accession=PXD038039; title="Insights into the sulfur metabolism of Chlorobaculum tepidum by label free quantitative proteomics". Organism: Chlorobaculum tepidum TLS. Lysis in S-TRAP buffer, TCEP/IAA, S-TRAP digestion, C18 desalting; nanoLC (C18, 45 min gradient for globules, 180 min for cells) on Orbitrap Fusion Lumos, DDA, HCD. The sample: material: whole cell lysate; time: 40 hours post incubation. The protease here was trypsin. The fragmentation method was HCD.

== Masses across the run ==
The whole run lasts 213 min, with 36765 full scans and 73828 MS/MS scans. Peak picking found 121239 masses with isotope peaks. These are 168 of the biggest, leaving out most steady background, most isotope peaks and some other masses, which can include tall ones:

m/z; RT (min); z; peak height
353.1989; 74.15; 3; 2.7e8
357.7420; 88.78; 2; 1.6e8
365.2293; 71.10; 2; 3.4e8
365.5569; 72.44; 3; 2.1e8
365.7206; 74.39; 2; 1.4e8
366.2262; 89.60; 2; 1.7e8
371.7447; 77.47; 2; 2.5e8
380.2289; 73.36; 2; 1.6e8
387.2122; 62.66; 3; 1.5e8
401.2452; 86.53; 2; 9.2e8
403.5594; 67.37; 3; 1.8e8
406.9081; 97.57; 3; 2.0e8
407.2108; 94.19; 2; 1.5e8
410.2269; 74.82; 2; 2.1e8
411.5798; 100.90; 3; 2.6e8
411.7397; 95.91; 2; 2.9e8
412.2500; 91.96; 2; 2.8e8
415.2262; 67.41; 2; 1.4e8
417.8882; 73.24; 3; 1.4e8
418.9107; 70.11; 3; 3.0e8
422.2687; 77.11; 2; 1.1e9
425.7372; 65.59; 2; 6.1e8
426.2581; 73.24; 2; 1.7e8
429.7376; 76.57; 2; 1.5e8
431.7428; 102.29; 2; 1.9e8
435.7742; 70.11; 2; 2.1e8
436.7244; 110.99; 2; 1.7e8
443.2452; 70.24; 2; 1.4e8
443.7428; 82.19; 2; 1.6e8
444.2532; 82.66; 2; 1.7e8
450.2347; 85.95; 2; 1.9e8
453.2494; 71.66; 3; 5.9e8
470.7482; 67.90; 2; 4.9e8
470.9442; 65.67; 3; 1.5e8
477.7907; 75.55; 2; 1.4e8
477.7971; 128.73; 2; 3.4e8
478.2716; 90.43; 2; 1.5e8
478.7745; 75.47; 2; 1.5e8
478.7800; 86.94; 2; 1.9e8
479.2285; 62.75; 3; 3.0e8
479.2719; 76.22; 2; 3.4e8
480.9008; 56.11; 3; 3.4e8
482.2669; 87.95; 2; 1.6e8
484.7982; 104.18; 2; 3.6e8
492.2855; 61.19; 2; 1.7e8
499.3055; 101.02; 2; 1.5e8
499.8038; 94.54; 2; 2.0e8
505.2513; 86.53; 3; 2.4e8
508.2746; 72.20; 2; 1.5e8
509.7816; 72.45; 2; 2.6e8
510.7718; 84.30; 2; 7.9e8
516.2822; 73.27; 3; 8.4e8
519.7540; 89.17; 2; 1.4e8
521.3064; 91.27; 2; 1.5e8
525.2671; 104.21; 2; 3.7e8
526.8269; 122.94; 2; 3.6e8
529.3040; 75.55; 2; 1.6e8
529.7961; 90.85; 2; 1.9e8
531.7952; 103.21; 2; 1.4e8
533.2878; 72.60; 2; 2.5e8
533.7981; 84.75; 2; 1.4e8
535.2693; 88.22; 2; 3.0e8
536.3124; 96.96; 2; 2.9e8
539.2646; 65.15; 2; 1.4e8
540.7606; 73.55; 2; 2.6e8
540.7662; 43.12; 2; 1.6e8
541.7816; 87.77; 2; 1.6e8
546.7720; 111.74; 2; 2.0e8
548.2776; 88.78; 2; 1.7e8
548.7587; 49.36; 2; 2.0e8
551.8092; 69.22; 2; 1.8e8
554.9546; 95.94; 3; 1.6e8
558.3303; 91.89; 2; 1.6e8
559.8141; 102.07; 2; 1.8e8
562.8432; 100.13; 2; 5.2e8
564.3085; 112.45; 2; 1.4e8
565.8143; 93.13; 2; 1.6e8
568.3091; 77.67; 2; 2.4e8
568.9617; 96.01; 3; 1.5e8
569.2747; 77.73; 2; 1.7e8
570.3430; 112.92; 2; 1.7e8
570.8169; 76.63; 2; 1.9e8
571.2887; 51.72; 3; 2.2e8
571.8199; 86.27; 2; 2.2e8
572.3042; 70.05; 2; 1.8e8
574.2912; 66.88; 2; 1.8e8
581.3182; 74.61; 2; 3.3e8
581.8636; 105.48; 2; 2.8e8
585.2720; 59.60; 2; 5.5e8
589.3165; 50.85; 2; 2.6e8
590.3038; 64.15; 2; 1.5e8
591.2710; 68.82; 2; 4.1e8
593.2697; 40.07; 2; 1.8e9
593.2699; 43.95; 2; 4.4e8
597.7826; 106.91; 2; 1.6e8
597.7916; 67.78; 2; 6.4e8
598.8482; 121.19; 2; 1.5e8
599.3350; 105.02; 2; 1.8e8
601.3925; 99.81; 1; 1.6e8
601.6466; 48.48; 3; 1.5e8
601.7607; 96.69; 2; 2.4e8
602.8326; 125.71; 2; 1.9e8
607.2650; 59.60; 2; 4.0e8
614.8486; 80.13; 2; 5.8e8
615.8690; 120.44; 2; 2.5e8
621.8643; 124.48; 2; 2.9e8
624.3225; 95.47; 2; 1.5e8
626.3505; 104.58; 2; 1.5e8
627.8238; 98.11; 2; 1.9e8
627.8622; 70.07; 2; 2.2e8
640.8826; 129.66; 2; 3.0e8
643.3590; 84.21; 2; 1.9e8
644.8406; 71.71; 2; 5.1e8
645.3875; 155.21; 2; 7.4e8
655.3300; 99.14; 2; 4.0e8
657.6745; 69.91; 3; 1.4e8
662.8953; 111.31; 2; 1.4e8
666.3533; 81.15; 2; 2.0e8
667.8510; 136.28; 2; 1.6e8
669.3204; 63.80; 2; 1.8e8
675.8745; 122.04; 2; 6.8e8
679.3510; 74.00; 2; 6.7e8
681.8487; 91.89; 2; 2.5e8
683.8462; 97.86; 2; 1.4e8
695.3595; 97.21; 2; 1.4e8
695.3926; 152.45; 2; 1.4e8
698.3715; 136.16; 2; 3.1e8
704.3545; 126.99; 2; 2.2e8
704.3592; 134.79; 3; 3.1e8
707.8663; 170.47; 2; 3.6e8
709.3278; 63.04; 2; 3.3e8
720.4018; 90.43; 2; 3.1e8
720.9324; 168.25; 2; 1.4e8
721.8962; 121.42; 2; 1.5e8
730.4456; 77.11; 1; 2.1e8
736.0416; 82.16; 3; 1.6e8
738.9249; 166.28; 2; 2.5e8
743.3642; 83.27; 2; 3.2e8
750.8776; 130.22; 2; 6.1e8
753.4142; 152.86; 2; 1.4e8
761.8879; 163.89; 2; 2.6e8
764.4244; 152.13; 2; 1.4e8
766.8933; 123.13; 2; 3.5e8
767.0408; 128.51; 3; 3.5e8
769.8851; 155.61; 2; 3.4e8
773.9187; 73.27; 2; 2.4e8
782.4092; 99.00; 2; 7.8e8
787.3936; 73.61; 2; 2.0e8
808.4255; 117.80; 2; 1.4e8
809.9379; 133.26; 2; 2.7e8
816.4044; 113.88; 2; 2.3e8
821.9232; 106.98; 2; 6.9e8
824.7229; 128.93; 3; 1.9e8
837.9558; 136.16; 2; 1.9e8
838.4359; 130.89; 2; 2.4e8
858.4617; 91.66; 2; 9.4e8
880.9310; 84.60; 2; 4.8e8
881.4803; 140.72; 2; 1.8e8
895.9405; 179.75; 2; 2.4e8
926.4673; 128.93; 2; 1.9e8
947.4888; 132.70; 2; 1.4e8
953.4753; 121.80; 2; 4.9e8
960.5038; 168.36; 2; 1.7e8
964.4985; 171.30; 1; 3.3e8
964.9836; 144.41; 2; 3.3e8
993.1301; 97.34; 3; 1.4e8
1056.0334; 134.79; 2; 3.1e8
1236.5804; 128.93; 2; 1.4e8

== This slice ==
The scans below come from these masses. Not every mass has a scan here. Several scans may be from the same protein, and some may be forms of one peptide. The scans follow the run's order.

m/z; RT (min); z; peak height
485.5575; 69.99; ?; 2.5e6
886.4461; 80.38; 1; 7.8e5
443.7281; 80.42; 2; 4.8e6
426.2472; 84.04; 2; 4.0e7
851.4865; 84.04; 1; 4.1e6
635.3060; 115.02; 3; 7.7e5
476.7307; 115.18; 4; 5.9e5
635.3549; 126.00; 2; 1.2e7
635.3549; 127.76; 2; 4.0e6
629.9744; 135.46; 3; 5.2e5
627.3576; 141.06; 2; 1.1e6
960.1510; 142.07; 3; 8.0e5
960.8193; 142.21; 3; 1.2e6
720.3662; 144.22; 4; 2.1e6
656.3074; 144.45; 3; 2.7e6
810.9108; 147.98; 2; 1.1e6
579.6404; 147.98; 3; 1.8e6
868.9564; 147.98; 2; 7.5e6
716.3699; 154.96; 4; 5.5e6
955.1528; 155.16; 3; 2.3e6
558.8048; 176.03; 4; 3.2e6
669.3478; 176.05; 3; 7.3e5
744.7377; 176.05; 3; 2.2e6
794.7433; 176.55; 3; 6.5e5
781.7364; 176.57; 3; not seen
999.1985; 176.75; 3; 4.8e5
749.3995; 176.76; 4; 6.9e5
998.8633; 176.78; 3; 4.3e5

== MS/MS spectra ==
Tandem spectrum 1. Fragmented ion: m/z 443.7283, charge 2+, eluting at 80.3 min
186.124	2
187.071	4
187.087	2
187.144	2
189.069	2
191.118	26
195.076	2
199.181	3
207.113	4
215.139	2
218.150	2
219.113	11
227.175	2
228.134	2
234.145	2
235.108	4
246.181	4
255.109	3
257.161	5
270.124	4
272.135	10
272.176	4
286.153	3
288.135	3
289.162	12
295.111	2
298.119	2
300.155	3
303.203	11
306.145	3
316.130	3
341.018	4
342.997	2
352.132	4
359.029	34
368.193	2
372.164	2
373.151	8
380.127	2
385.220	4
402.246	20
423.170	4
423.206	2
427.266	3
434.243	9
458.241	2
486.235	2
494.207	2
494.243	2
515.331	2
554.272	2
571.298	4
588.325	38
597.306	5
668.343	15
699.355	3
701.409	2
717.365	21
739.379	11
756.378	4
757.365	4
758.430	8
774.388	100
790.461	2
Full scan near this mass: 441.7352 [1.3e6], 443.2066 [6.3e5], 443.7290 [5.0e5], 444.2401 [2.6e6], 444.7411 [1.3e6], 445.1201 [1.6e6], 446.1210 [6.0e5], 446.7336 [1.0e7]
Assigned peaks: 246.181 y2, 303.203 y3, 434.243 y4, 597.306 y5, 668.343 y6, 739.379 y7, 219.113 b2, 191.118 a2, 288.135 int. MGV, 306.145 int. AAY, 352.132 int. YMG, 423.170 int. AYMG
Potential peptides: {"FAAYMGVK": 0.99}
From: DegT/DnrJ/EryC1/StrS family protein (CT1151, Q8KDA3)
Likely also present: IGEWINR [z=2] - 289.162 y2, 300.155 b3, 402.246 y3, 486.235 b4, 588.325 y4, 717.365 y5, 774.388 y6

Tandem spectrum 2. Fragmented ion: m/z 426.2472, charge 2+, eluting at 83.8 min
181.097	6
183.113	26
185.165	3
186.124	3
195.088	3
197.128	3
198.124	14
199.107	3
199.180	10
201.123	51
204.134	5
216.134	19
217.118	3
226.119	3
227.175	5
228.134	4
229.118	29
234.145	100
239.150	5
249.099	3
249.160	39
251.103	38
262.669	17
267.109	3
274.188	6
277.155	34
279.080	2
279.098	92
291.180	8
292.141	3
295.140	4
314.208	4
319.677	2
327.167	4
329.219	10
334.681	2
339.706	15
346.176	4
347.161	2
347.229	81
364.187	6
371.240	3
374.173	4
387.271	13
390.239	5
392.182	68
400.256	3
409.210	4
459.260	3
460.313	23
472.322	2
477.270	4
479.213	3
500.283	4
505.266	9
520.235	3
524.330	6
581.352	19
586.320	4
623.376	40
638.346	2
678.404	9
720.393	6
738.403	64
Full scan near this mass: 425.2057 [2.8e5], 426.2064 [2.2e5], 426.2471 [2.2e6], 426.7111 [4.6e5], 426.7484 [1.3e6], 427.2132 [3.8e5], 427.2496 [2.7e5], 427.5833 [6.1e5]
Assigned peaks: 234.145 y2, 347.229 y3, 460.313 y4, 623.376 y5, 738.403 y6, 229.118 b2, 392.182 b3, 505.266 b4, 216.134 y2-18, 217.118 y2-17, 329.219 y3-18, 720.393 y6-18, 374.173 b3-18, 201.123 a2, 364.187 a3, 477.270 a4, 199.180 int. IL-28, 227.175 int. IL, 249.160 int. YI-28, 251.103 int. DY-28, 277.155 int. YI, 279.098 int. DY, 314.208 int. ILS, 390.239 int. YIL
Potential peptides: {"IDYILSK": 0.99}
From: DegT/DnrJ/EryC1/StrS family protein (CT1151, Q8KDA3)

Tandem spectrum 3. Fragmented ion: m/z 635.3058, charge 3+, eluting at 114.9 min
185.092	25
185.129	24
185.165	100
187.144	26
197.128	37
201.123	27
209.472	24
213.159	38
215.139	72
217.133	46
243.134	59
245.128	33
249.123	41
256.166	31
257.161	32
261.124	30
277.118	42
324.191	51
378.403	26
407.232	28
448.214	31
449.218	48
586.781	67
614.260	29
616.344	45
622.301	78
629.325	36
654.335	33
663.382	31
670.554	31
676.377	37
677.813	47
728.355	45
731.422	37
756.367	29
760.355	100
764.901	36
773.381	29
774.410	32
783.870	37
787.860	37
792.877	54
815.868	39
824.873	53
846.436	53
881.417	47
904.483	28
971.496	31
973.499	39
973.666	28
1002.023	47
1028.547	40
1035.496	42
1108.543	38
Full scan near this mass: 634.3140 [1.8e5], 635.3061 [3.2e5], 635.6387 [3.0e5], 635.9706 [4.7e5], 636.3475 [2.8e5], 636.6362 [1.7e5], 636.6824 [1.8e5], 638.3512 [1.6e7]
Assigned peaks: 1035.496 y9, 586.781 y10(2+), 622.301 y11(2+), 760.355 y13(2+), 824.873 y14(2+), 881.417 y15(2+), 256.166 b3, 971.496 y9-64, 677.813 y12-18(2+), 728.355 y13-64(2+), 792.877 y14-64(2+), 815.868 y14-18(2+)
Potential peptides: {"AALEFEAHLM(ox)EHGFGTK": 0.90}
From: DegT/DnrJ/EryC1/StrS family protein (CT1151, Q8KDA3)

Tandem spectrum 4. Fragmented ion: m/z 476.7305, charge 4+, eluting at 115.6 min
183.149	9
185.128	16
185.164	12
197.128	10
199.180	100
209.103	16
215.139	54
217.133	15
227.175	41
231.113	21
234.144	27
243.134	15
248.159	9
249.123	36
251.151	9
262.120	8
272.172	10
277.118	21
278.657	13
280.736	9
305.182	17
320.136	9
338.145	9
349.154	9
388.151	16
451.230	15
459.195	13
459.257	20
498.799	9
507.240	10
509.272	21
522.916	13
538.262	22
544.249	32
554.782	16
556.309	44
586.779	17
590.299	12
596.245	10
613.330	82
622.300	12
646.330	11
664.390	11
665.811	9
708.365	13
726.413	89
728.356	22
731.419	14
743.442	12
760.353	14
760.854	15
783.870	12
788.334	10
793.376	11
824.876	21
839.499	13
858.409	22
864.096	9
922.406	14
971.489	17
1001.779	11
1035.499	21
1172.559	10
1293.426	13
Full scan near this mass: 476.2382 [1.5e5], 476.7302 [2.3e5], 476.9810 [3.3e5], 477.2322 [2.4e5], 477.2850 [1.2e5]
Same neutral mass as scan 3, in a different charge state. Recurring here: that scan's y9, y10(2+), y11(2+), y13(2+) and y14(2+).
Assigned peaks: 248.159 y2, 305.182 y3, 509.272 y5, 646.330 y6, 922.406 y8, 1035.499 y9, 1172.559 y10, 586.779 y10(2+), 622.300 y11(2+), 760.353 y13(2+), 507.240 y13(3+), 824.876 y14(2+), 858.409 y8-64, 971.489 y9-64, 554.782 y10-64(2+), 590.299 y11-64(2+), 728.356 y13-64(2+), 760.854 y13(2+) isotope
Potential peptides: {"AALEFEAHLM(ox)EHGFGTK": 0.90}
From: DegT/DnrJ/EryC1/StrS family protein (CT1151, Q8KDA3)

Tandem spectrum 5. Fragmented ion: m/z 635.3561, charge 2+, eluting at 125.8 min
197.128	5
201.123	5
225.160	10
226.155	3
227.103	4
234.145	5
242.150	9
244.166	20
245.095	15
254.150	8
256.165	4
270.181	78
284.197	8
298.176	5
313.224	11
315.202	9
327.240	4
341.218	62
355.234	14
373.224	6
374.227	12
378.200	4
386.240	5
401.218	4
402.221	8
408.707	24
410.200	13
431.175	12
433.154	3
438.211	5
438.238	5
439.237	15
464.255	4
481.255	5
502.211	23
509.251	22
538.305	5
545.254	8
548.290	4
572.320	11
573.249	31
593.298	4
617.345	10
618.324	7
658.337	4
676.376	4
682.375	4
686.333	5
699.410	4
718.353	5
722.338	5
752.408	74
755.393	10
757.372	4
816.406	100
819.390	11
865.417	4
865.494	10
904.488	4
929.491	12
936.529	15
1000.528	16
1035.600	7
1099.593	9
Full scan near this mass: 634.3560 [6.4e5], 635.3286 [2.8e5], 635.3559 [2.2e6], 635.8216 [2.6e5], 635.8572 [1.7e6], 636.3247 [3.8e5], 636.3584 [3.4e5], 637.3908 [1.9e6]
Assigned peaks: 244.166 y2, 315.202 y3, 386.240 y4, 572.320 y5, 816.406 y7, 408.707 y7(2+), 929.491 y8, 1000.528 y9, 1099.593 y10, 270.181 b3, 341.218 b4, 226.155 y2-18, 298.176 y3-17, 752.408 y7-64, 865.494 y8-64, 936.529 y9-64, 1035.600 y10-64, 313.224 a4, 245.095 int. PM(ox), 284.197 int. VAI, 431.175 int. PM(ox)W, 502.211 int. PM(ox)WA, 573.249 int. PM(ox)WAA
Potential peptides: {"AVVAIPM(ox)WAAPK": 0.99}
From: DegT/DnrJ/EryC1/StrS family protein (CT1151, Q8KDA3)

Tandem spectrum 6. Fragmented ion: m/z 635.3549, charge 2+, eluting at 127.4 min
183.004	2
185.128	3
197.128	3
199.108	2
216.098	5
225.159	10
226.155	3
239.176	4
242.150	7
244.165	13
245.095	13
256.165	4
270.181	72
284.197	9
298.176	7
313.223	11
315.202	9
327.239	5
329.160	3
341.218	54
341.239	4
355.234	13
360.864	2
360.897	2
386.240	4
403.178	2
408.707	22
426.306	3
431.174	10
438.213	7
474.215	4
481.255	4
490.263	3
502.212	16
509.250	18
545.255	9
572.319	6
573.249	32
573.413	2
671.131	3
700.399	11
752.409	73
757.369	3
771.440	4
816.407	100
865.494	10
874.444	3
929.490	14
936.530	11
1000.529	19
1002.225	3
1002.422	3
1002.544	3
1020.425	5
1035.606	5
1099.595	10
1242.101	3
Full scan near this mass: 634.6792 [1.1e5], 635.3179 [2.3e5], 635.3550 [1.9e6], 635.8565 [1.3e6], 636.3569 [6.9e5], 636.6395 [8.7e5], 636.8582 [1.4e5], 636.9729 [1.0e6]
Same precursor as scan 5, but 2 min later. The peaks in common include that scan's y3, y4, y5, y7, y7(2+), y8, y9 and y10.
Assigned peaks: 244.165 y2, 315.202 y3, 386.240 y4, 572.319 y5, 816.407 y7, 408.707 y7(2+), 929.490 y8, 1000.529 y9, 1099.595 y10, 270.181 b3, 341.218 b4, 226.155 y2-18, 298.176 y3-17, 752.409 y7-64, 865.494 y8-64, 936.530 y9-64, 313.223 a4, 185.128 int. AI, 245.095 int. PM(ox), 284.197 int. VAI, 329.160 int. WAA, 431.174 int. PM(ox)W, 502.212 int. PM(ox)WA, 573.249 int. PM(ox)WAA
Potential peptides: {"AVVAIPM(ox)WAAPK": 0.99}
From: DegT/DnrJ/EryC1/StrS family protein (CT1151, Q8KDA3)

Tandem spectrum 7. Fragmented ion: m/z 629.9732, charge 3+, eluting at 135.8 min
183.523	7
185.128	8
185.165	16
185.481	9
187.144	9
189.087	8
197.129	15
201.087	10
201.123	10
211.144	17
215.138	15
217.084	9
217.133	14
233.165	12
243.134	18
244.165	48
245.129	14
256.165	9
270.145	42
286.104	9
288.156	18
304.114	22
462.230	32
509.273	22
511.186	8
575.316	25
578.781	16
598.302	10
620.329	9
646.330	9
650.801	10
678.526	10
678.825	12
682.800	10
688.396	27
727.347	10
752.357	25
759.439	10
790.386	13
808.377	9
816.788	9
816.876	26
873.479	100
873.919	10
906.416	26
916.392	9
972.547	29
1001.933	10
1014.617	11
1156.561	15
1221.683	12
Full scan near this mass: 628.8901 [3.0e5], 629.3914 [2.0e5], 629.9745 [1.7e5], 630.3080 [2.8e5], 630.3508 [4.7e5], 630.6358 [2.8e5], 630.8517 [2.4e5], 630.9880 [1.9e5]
Relative to scan 4, this peptide measures about 16.00 Da lighter. Shared peaks include that scan's y5 and y6. Shifted by that mass, divided by the ion's charge: that scan's y8 to 906.416, y10 to 1156.561, y10(2+) to 578.781, y13(2+) to 752.357, y14(2+) to 816.876.
Assigned peaks: 509.273 y5, 646.330 y6, 906.416 y8, 1156.561 y10, 578.781 y10(2+), 678.825 y12(2+), 752.357 y13(2+), 816.876 y14(2+), 256.165 b3, 288.156 y3-17, 808.377 y14-17(2+)
Potential peptides: {"AALEFEAHLMEHGFGTK": 0.90}
From: DegT/DnrJ/EryC1/StrS family protein (CT1151, Q8KDA3)
Likely also present: SSLVNALLGTER [z=2] - 462.230 y4, 575.316 y5, 688.396 y6, 759.439 y7, 873.479 y8, 972.547 y9

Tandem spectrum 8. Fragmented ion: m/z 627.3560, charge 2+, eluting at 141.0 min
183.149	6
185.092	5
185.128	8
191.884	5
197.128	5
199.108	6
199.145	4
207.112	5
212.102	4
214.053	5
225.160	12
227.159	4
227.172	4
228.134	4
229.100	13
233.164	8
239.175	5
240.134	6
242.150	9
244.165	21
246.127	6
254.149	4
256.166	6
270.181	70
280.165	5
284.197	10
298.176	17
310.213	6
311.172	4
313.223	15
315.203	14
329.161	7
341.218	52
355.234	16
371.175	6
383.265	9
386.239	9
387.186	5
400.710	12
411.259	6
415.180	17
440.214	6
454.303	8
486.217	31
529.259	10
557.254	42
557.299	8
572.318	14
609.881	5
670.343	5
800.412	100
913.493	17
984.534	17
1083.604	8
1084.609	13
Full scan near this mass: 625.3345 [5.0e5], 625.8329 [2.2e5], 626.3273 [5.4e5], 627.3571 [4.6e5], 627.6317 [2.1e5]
Against scan 6, the neutral mass is about 16.00 Da lighter. The peaks in common include scan 6's b3, b4, y2, y3, y4 and y5. Shifted by that mass, divided by the ion's charge: that scan's y7 to 800.412, y7(2+) to 400.710, y8 to 913.493, y9 to 984.534, y10 to 1083.604.
Assigned peaks: 244.165 y2, 315.203 y3, 386.239 y4, 572.318 y5, 800.412 y7, 400.710 y7(2+), 913.493 y8, 984.534 y9, 1083.604 y10, 270.181 b3, 341.218 b4, 454.303 b5, 298.176 y3-17, 313.223 a4, 185.128 int. AI, 199.145 int. VV, 229.100 int. PM, 240.134 int. AAP, 284.197 int. VAI, 329.161 int. WAA, 383.265 int. VVAI, 415.180 int. PMW, 486.217 int. PMWA, 557.254 int. PMWAA
Potential peptides: {"AVVAIPMWAAPK": 0.99}
From: DegT/DnrJ/EryC1/StrS family protein (CT1151, Q8KDA3)

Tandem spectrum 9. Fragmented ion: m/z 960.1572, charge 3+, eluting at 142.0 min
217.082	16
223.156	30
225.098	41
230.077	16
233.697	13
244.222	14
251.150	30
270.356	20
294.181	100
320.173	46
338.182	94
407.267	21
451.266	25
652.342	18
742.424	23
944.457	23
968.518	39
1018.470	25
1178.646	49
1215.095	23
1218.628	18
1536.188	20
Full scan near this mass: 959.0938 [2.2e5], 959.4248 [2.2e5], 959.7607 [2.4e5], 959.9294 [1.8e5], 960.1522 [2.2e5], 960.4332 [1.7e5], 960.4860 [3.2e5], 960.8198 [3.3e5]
Assigned peaks: 294.181 y2, 407.267 y3, 338.182 b3, 451.266 b4, 652.342 b6, 320.173 b3-18, 217.082 int. TD, 223.156 int. HL-28, 225.098 int. SH, 251.150 int. HL
Potential peptides: {"ISHLSNLTM(ox)RPFTDEAGAQGDTLIFK": 0.60}
From: DegT/DnrJ/EryC1/StrS family protein (CT1151, Q8KDA3), if the peptide is right

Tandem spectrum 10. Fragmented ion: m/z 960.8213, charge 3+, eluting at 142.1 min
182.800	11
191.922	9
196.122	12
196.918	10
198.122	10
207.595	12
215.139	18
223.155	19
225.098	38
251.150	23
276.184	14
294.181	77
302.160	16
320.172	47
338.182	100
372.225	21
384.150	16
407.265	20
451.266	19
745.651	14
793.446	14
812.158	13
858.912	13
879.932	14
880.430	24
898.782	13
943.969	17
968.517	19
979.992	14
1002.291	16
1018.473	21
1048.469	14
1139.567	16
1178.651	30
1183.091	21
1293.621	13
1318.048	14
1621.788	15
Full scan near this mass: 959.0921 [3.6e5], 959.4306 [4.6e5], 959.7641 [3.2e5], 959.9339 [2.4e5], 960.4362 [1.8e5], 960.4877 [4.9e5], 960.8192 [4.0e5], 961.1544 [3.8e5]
Assigned peaks: 294.181 y2, 407.265 y3, 793.446 y7, 338.182 b3, 451.266 b4, 879.932 b15(2+), 320.172 b3-18, 880.430 b15(2+) isotope
Potential peptides: {"ISHLSNLTM(ox)RPFTDEAGAQGDTLIFK as its M+2 isotope": 0.90}
From: DegT/DnrJ/EryC1/StrS family protein (CT1151, Q8KDA3)

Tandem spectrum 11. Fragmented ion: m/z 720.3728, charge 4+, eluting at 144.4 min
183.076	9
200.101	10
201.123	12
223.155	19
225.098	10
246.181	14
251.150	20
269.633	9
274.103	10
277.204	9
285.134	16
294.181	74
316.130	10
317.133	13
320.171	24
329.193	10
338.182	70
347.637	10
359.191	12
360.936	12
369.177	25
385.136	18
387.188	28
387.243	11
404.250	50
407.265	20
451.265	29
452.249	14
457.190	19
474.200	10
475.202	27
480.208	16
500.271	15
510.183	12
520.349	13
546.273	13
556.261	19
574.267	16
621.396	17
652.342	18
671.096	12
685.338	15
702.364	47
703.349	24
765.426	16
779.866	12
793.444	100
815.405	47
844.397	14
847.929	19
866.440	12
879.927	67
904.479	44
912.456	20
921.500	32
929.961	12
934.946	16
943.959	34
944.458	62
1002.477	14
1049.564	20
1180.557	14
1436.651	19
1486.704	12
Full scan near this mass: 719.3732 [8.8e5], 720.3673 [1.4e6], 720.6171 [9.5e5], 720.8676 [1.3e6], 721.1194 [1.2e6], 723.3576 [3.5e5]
Assigned peaks: 294.181 y2, 407.265 y3, 520.349 y4, 621.396 y5, 793.444 y7, 921.500 y8, 1049.564 y10, 201.123 b2, 338.182 b3, 451.265 b4, 652.342 b6, 765.426 b7, 815.405 b14(2+), 879.927 b15(2+), 943.959 b17(2+), 904.479 y8-17, 452.249 y8-18(2+), 320.171 b3-18, 934.946 b17-18(2+), 200.101 int. AQ, 223.155 int. HL-28, 225.098 int. SH, 251.150 int. HL, 274.103 int. GDT, 387.188 int. GDTL, 944.458 b17(2+) isotope
Potential peptides: {"ISHLSNLTM(ox)RPFTDEAGAQGDTLIFK": 0.90}
From: DegT/DnrJ/EryC1/StrS family protein (CT1151, Q8KDA3)

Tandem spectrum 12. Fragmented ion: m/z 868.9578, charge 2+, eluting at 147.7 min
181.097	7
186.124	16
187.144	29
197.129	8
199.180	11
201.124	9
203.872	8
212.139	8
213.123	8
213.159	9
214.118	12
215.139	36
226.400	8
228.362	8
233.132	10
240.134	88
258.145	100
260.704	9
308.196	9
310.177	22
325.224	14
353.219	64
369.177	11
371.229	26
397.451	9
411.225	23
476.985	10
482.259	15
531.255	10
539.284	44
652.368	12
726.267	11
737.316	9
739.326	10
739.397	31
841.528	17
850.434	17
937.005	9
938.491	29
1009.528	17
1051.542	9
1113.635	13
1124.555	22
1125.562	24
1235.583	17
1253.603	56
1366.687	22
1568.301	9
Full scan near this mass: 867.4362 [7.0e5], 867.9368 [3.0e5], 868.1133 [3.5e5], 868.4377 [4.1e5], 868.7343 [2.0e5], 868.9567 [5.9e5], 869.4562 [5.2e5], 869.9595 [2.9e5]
Assigned peaks: 310.177 y2, 411.225 y3, 482.259 y4, 539.284 y5, 652.368 y6, 739.397 y7, 938.491 y9, 1009.528 y10, 1124.555 y11, 1253.603 y12, 1366.687 y13, 258.145 b3, 371.229 b4, 850.434 y8-17, 1235.583 y12-18, 240.134 b3-18, 353.219 b4-18, 187.144 int. TL-28, 197.129 int. TL-18, 201.124 int. VT, 215.139 int. TL, 1125.562 y11 isotope
Potential peptides: {"GVTLIEDAAQSLGATYK": 0.99}
From: DegT/DnrJ/EryC1/StrS family protein (CT1151, Q8KDA3)

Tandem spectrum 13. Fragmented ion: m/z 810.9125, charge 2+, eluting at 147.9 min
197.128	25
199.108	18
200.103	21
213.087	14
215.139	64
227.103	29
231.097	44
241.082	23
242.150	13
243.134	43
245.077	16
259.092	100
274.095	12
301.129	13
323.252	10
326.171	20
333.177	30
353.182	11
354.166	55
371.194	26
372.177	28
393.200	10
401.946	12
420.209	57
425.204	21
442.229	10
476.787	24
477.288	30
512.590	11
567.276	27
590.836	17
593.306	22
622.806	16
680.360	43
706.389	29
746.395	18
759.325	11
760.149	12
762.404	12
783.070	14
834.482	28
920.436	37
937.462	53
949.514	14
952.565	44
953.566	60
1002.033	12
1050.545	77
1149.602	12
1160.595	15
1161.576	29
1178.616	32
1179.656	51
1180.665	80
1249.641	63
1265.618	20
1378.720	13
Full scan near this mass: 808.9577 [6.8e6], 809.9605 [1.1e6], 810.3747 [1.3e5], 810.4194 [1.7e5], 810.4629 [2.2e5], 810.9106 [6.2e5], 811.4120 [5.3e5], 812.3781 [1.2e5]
Assigned peaks: 333.177 y3, 420.209 y4, 567.276 y5, 680.360 y6, 937.462 y8, 1050.545 y9, 1249.641 y11, 746.395 y13(2+), 259.092 b2, 372.177 b3, 920.436 y8-17, 1160.595 y10-18, 1161.576 y10-17, 241.082 b2-18, 354.166 b3-18, 425.204 b4-18, 231.097 a2, 200.103 int. AQ, 215.139 int. EL-28, 242.150 int. QI, 243.134 int. EL, 353.182 int. IQE-18, 371.194 int. IQE, 442.229 int. ELAQ
Potential peptides: {"EELAQIQELFSGEK": 0.99}
From: DegT/DnrJ/EryC1/StrS family protein (CT1151, Q8KDA3)

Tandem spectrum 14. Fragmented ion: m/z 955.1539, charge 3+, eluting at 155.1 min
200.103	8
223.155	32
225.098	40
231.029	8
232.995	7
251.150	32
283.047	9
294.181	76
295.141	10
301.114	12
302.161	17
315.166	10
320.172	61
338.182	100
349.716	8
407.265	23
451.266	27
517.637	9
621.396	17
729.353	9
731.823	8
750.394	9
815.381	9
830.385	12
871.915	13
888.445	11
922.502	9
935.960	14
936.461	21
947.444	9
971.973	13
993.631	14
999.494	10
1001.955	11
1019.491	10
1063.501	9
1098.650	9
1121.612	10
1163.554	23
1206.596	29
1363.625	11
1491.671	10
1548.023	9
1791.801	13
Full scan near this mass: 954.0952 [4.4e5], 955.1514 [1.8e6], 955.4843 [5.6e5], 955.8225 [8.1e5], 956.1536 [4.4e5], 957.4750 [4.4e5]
Assigned peaks: 294.181 y2, 407.265 y3, 621.396 y5, 1206.596 y22(2+), 338.182 b3, 451.266 b4, 935.960 b17(2+), 320.172 b3-18, 200.103 int. AQ, 223.155 int. HL-28, 225.098 int. SH, 251.150 int. HL, 301.114 int. QGD, 315.166 int. LSN, 936.461 b17(2+) isotope
Potential peptides: {"ISHLSNLTMRPFTDEAGAQGDTLIFK as its M+1 isotope": 0.90}
From: DegT/DnrJ/EryC1/StrS family protein (CT1151, Q8KDA3)

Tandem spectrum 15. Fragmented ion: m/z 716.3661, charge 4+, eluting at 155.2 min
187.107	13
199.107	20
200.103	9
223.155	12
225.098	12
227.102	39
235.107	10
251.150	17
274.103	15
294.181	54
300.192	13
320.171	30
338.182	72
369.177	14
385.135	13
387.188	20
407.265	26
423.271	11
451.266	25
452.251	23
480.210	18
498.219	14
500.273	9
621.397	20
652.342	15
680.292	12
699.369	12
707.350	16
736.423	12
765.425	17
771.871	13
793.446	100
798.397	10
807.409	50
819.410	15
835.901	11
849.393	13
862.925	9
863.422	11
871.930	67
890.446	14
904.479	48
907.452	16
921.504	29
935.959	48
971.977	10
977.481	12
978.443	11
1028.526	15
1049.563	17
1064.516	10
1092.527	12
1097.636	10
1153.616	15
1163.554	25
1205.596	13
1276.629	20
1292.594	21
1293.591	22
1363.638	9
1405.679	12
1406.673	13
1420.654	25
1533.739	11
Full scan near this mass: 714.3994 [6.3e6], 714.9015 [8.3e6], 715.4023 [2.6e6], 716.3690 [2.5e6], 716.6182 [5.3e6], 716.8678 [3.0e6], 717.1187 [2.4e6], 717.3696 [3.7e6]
Against scan 11, this peptide measures about 16.03 Da lighter. Shared peaks include scan 11's b6, b7, y2, y3, y5, y7, y8 and y10. Shifted by that mass, divided by the ion's charge: that scan's b14(2+) to 807.409, b15(2+) to 871.930, b17(2+) to 935.959.
Assigned peaks: 294.181 y2, 407.265 y3, 621.397 y5, 736.423 y6, 793.446 y7, 921.504 y8, 1049.563 y10, 338.182 b3, 451.266 b4, 652.342 b6, 765.425 b7, 1153.616 b10, 699.369 b12(2+), 807.409 b14(2+), 871.930 b15(2+), 907.452 b16(2+), 935.959 b17(2+), 904.479 y8-17, 452.251 y8-18(2+), 320.171 b3-18, 798.397 b14-18(2+), 862.925 b15-18(2+), 863.422 b15-17(2+), 1276.629 b24-17(2+), 423.271 a4, 200.103 int. AQ, 223.155 int. HL-28, 225.098 int. SH, 251.150 int. HL, 274.103 int. GDT, 387.188 int. GDTL
Potential peptides: {"ISHLSNLTMRPFTDEAGAQGDTLIFK": 0.99}
From: DegT/DnrJ/EryC1/StrS family protein (CT1151, Q8KDA3)

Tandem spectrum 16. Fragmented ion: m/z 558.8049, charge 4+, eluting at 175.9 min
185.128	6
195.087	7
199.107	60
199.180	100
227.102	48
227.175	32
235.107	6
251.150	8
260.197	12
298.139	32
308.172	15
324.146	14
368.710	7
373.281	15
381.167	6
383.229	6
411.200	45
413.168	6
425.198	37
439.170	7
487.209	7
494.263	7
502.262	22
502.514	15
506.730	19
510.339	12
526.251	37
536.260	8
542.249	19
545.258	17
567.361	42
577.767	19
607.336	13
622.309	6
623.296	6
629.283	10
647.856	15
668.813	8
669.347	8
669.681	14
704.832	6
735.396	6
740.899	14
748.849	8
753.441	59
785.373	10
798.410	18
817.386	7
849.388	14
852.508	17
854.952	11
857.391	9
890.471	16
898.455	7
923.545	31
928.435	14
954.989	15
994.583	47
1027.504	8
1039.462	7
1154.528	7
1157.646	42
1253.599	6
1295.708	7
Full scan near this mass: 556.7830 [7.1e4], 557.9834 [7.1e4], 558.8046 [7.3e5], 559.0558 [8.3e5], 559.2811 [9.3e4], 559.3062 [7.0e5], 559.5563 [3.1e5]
Assigned peaks: 260.197 y2, 373.281 y3, 510.339 y4, 567.361 y5, 753.441 y6, 852.508 y7, 923.545 y8, 994.583 y9, 1157.646 y10, 647.856 y11(2+), 740.899 y12(2+), 494.263 y12(3+), 798.410 y13(2+), 854.952 y14(2+), 890.471 y15(2+), 954.989 y16(2+), 669.347 y17(3+), 502.262 y17(4+), 227.175 b2, 368.710 y6-17(2+), 199.180 a2, 185.128 int. AI, 195.087 int. GH, 199.107 int. PE-28, 227.102 int. PE, 235.107 int. YA, 251.150 int. HL, 298.139 int. PEA, 308.172 int. GHL, 324.146 int. WH, 381.167 int. WGH, 439.170 int. DWH, 487.209 int. WHY, 526.251 int. PEAID, 502.514 y17(4+) isotope, 669.681 y17(3+) isotope
Potential peptides: {"ILPEAIDWHYAAVWGHLLK": 0.99}
From: DegT/DnrJ/EryC1/StrS family protein (CT1151, Q8KDA3)

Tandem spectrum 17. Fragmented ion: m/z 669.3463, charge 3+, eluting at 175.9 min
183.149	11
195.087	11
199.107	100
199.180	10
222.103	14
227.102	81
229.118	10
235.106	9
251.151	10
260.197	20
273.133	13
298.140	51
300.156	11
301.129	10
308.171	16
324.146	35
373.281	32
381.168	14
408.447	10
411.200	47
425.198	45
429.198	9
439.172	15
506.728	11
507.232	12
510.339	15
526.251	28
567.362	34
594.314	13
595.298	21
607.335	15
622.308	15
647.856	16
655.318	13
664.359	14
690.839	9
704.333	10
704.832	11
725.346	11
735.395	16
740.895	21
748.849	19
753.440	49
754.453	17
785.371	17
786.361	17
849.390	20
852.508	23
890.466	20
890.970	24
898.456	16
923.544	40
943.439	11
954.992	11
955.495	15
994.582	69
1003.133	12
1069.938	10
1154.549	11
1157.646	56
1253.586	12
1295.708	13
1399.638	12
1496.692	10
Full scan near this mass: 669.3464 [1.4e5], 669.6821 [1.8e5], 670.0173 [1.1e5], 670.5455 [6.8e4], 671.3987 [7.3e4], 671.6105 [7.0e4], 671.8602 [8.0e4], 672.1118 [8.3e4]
Compared with scan 16, the neutral mass is about 226.17 Da lighter. The two peak together, so the shorter may have broken off the longer in the ion source. Shared peaks include that scan's y7, y8, y9, y10, y11(2+), y12(2+), y15(2+) and y16(2+).
Assigned peaks: 260.197 y2, 373.281 y3, 510.339 y4, 567.362 y5, 753.440 y6, 852.508 y7, 923.544 y8, 994.582 y9, 1157.646 y10, 647.856 y11(2+), 740.895 y12(2+), 890.466 y15(2+), 954.992 y16(2+), 227.102 b2, 298.140 b3, 526.251 b5, 849.390 b7, 425.198 b7(2+), 506.728 b8(2+), 1253.586 b11, 1496.692 b13, 748.849 b13(2+), 199.107 a2, 195.087 int. GH, 229.118 int. ID, 235.106 int. YA, 251.151 int. HL, 273.133 int. HY-28, 300.156 int. AID, 301.129 int. HY, 308.171 int. GHL, 324.146 int. WH, 381.168 int. WGH, 429.198 int. EAID, 439.172 int. DWH, 507.232 b8(2+) isotope, 890.970 y15(2+) isotope, 955.495 y16(2+) isotope
Potential peptides: {"PEAIDWHYAAVWGHLLK": 0.99}
From: DegT/DnrJ/EryC1/StrS family protein (CT1151, Q8KDA3)

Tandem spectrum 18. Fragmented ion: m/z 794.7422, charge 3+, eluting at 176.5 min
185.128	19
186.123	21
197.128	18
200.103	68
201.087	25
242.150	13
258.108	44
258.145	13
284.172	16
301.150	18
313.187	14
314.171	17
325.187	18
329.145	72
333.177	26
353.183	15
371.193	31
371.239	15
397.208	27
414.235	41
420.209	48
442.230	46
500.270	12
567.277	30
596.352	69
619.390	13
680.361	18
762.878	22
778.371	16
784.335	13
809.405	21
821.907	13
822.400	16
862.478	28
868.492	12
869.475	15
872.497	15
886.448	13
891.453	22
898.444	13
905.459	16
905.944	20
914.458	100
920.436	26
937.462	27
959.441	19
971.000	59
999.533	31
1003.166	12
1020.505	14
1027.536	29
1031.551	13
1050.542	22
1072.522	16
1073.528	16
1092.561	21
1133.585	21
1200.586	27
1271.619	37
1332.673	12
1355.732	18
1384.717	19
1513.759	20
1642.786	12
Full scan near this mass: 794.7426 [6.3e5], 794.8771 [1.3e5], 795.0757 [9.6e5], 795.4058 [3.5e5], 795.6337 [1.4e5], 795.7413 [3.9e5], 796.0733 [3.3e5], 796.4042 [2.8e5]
Against scan 13, the neutral mass is about 761.39 Da heavier. Shared peaks include that scan's y3, y4, y5, y6, y8 and y9. Moved by the same mass: that scan's b2 to 1020.505 (b10 here), b3 to 1133.585 (b11 here).
Assigned peaks: 333.177 y3, 420.209 y4, 567.277 y5, 680.361 y6, 809.405 y7, 937.462 y8, 1050.542 y9, 1513.759 y13, 1642.786 y14, 821.907 y14(2+), 914.458 y16(2+), 971.000 y17(2+), 1027.536 y18(2+), 200.103 b3, 329.145 b4, 442.230 b5, 869.475 b9, 1020.505 b10, 1133.585 b11, 1332.673 b13, 258.145 y2-18, 920.436 y8-17, 905.459 y16-18(2+), 905.944 y16-17(2+), 301.150 a4, 414.235 a5, 185.128 int. LA, 186.123 int. GK, 201.087 int. AE, 242.150 int. QI, 258.108 int. QE, 313.187 int. LAQ, 314.171 int. AEL, 353.183 int. IQE-18, 371.193 int. IQE
Potential peptides: {"AGAELIGKEELAQIQELFSGEK, carrying a sodium ion in place of a proton (+21.982 Da) at an undetermined site": 0.90}
From: DegT/DnrJ/EryC1/StrS family protein (CT1151, Q8KDA3)

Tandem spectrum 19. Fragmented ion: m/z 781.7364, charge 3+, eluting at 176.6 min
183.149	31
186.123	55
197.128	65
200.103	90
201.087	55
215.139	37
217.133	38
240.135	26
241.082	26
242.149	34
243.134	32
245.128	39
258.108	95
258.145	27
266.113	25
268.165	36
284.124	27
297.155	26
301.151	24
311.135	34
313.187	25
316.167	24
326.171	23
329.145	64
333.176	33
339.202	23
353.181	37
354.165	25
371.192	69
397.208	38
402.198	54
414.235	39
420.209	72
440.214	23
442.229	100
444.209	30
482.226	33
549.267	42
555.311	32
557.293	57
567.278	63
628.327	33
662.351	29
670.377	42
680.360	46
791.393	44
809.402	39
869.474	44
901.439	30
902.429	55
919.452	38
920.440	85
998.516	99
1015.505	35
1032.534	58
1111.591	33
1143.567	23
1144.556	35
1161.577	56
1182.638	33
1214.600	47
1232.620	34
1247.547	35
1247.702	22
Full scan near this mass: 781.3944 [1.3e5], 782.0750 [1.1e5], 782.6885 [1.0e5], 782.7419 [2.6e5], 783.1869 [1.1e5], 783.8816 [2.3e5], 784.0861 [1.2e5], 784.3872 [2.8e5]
Assigned peaks: 333.176 y3, 420.209 y4, 567.278 y5, 680.360 y6, 809.402 y7, 920.440 y8, 1161.577 y10, 1232.620 y11, 200.103 b3, 329.145 b4, 442.229 b5, 555.311 b6, 869.474 b9, 998.516 b10, 1111.591 b11, 1182.638 b12, 258.145 y2-18, 402.198 y4-18, 549.267 y5-18, 662.351 y6-18, 791.393 y7-18, 902.429 y8-18, 1015.505 y9-18, 1143.567 y10-18, 1144.556 y10-17, 1214.600 y11-18, 311.135 b4-18, 301.151 a4, 414.235 a5, 186.123 int. GK, 201.087 int. AE, 215.139 int. EL-28, 241.082 int. Q(-nh3)E, 242.149 int. QI, 243.134 int. EL, 258.108 int. GAE, 313.187 int. LAQ, 353.181 int. QIQ(-nh3), 354.165 int. IQ(-nh3)E, 371.192 int. GAEL, 444.209 int. GKEE, 482.226 int. QIQ(-nh3)E
Potential peptides: {"AGAELIGKEELAQIQ(-nh3)ELFSGEK": 0.30, "AGAELIGKEELAQ(-nh3)IQELFSGEK": 0.10}
The fragments leave the site open.
From: DegT/DnrJ/EryC1/StrS family protein (CT1151, Q8KDA3), if the peptide is right

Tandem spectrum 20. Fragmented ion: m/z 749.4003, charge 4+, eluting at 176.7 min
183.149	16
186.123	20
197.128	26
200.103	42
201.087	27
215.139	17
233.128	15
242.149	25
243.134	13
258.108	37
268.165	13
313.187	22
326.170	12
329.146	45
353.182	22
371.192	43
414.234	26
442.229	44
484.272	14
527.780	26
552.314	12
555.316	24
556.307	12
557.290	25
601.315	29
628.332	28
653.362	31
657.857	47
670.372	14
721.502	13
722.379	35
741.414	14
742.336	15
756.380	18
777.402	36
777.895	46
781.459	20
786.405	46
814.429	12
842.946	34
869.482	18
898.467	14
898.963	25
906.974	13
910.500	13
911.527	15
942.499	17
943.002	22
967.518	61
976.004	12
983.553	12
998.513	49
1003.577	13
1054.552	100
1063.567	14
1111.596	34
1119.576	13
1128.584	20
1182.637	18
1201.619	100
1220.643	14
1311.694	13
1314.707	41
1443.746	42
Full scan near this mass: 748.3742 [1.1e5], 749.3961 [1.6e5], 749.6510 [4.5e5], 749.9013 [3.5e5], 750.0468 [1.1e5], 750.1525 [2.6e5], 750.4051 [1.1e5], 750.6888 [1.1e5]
Relative to scan 18, the neutral mass is about 612.37 Da heavier. The peaks in common include scan 18's b3, b4, b5 and b9. Moved by the same mass, divided by the ion's charge: scan 18's y16(2+) to 1220.643 (y21(2+) here).
Assigned peaks: 552.314 y4, 653.362 y5, 781.459 y6, 910.500 y7, 967.518 y8, 484.272 y8(2+), 1054.552 y9, 527.780 y9(2+), 1201.619 y10, 601.315 y10(2+), 1314.707 y11, 657.857 y11(2+), 1443.746 y12, 722.379 y12(2+), 786.405 y13(2+), 842.946 y14(2+), 906.974 y15(2+), 942.499 y16(2+), 1063.567 y18(2+), 1220.643 y21(2+), 200.103 b3, 329.146 b4, 442.229 b5, 555.316 b6, 869.482 b9, 998.513 b10, 1111.596 b11, 556.307 b11(2+), 1182.637 b12, 777.402 y13-18(2+), 777.895 y13-17(2+), 898.467 y15-17(2+), 1119.576 y19-17(2+), 414.234 a5, 186.123 int. GK, 197.128 int. TL-18, 201.087 int. AE, 215.139 int. TL, 242.149 int. QI, 243.134 int. EL, 258.108 int. QE, 313.187 int. LAQ, 353.182 int. IQE-18, 371.192 int. IQE, 898.963 y15-17(2+) isotope, 943.002 y16(2+) isotope
Potential peptides: {"AGAELIGKEELAQIQELFSGEKTTLYR": 0.99}
From: DegT/DnrJ/EryC1/StrS family protein (CT1151, Q8KDA3)

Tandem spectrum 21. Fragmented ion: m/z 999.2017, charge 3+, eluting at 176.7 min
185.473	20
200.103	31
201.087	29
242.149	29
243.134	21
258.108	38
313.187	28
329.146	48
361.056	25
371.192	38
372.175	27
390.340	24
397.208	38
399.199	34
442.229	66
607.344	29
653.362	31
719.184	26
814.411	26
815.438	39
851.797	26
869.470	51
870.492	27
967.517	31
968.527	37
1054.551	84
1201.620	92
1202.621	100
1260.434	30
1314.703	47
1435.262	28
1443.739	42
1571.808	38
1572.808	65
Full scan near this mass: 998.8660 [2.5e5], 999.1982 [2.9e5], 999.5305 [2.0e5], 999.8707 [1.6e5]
Assigned peaks: 653.362 y5, 967.517 y8, 1054.551 y9, 1201.620 y10, 1314.703 y11, 1443.739 y12, 1571.808 y13, 200.103 b3, 329.146 b4, 442.229 b5, 869.470 b9, 201.087 int. AE, 242.149 int. QI, 243.134 int. EL, 258.108 int. QE, 313.187 int. LAQ, 371.192 int. IQE, 372.175 int. EEL, 968.527 y8 isotope, 1202.621 y10 isotope, 1572.808 y13 isotope
Potential peptides: {"AGAELIGKEELAQIQELFSGEKTTLYR as its M+1 isotope": 0.90}
From: DegT/DnrJ/EryC1/StrS family protein (CT1151, Q8KDA3)

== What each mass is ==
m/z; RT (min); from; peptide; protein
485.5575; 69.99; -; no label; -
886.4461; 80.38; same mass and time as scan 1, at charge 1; FAAYMGVK; DegT/DnrJ/EryC1/StrS family protein (Q8KDA3)
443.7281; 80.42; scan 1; FAAYMGVK; DegT/DnrJ/EryC1/StrS family protein (Q8KDA3)
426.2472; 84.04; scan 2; IDYILSK; DegT/DnrJ/EryC1/StrS family protein (Q8KDA3)
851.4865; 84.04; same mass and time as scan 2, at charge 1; IDYILSK; DegT/DnrJ/EryC1/StrS family protein (Q8KDA3)
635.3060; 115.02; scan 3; AALEFEAHLM(ox)EHGFGTK; DegT/DnrJ/EryC1/StrS family protein (Q8KDA3)
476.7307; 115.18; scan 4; AALEFEAHLM(ox)EHGFGTK; DegT/DnrJ/EryC1/StrS family protein (Q8KDA3)
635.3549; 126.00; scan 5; AVVAIPM(ox)WAAPK; DegT/DnrJ/EryC1/StrS family protein (Q8KDA3)
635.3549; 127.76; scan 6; AVVAIPM(ox)WAAPK; DegT/DnrJ/EryC1/StrS family protein (Q8KDA3)
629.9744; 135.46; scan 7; AALEFEAHLMEHGFGTK; DegT/DnrJ/EryC1/StrS family protein (Q8KDA3)
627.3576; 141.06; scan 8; AVVAIPMWAAPK; DegT/DnrJ/EryC1/StrS family protein (Q8KDA3)
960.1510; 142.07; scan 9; ISHLSNLTM(ox)RPFTDEAGAQGDTLIFK (uncertain); DegT/DnrJ/EryC1/StrS family protein (Q8KDA3), if the peptide is right
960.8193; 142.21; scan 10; ISHLSNLTM(ox)RPFTDEAGAQGDTLIFK as its M+2 isotope; DegT/DnrJ/EryC1/StrS family protein (Q8KDA3)
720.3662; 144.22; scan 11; ISHLSNLTM(ox)RPFTDEAGAQGDTLIFK; DegT/DnrJ/EryC1/StrS family protein (Q8KDA3)
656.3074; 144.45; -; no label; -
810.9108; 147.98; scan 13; EELAQIQELFSGEK; DegT/DnrJ/EryC1/StrS family protein (Q8KDA3)
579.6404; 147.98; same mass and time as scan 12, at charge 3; GVTLIEDAAQSLGATYK; DegT/DnrJ/EryC1/StrS family protein (Q8KDA3)
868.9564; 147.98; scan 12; GVTLIEDAAQSLGATYK; DegT/DnrJ/EryC1/StrS family protein (Q8KDA3)
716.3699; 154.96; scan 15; ISHLSNLTMRPFTDEAGAQGDTLIFK; DegT/DnrJ/EryC1/StrS family protein (Q8KDA3)
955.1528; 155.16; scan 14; ISHLSNLTMRPFTDEAGAQGDTLIFK as its M+1 isotope; DegT/DnrJ/EryC1/StrS family protein (Q8KDA3)
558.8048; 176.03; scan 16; ILPEAIDWHYAAVWGHLLK; DegT/DnrJ/EryC1/StrS family protein (Q8KDA3)
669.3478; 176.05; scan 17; PEAIDWHYAAVWGHLLK; DegT/DnrJ/EryC1/StrS family protein (Q8KDA3)
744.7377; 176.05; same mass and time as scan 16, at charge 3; ILPEAIDWHYAAVWGHLLK; DegT/DnrJ/EryC1/StrS family protein (Q8KDA3)
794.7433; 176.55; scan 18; AGAELIGKEELAQIQELFSGEK with a sodium ion in place of a proton (+21.982 Da); the site is not settled; DegT/DnrJ/EryC1/StrS family protein (Q8KDA3)
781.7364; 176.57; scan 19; AGAELIGKEELAQIQ(-nh3)ELFSGEK (only a guess); DegT/DnrJ/EryC1/StrS family protein (Q8KDA3), if the peptide is right
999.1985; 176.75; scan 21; AGAELIGKEELAQIQELFSGEKTTLYR as its M+1 isotope; DegT/DnrJ/EryC1/StrS family protein (Q8KDA3)
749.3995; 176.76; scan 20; AGAELIGKEELAQIQELFSGEKTTLYR; DegT/DnrJ/EryC1/StrS family protein (Q8KDA3)
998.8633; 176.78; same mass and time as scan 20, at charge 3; AGAELIGKEELAQIQELFSGEKTTLYR; DegT/DnrJ/EryC1/StrS family protein (Q8KDA3)

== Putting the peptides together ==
- Scans 1, 2, 3, 4, 5, 6, 7, 8, 10, 11, 12, 13, 14, 15, 16, 17, 18, 20 and 21: 11 peptides of DegT/DnrJ/EryC1/StrS family protein (CT1151, Q8KDA3). These scans cover residues 2-28, 43-50, 124-135, 147-163, 248-254, 266-291 and 297-332 of its 385 residues. Scans 9 and 19 may belong here too.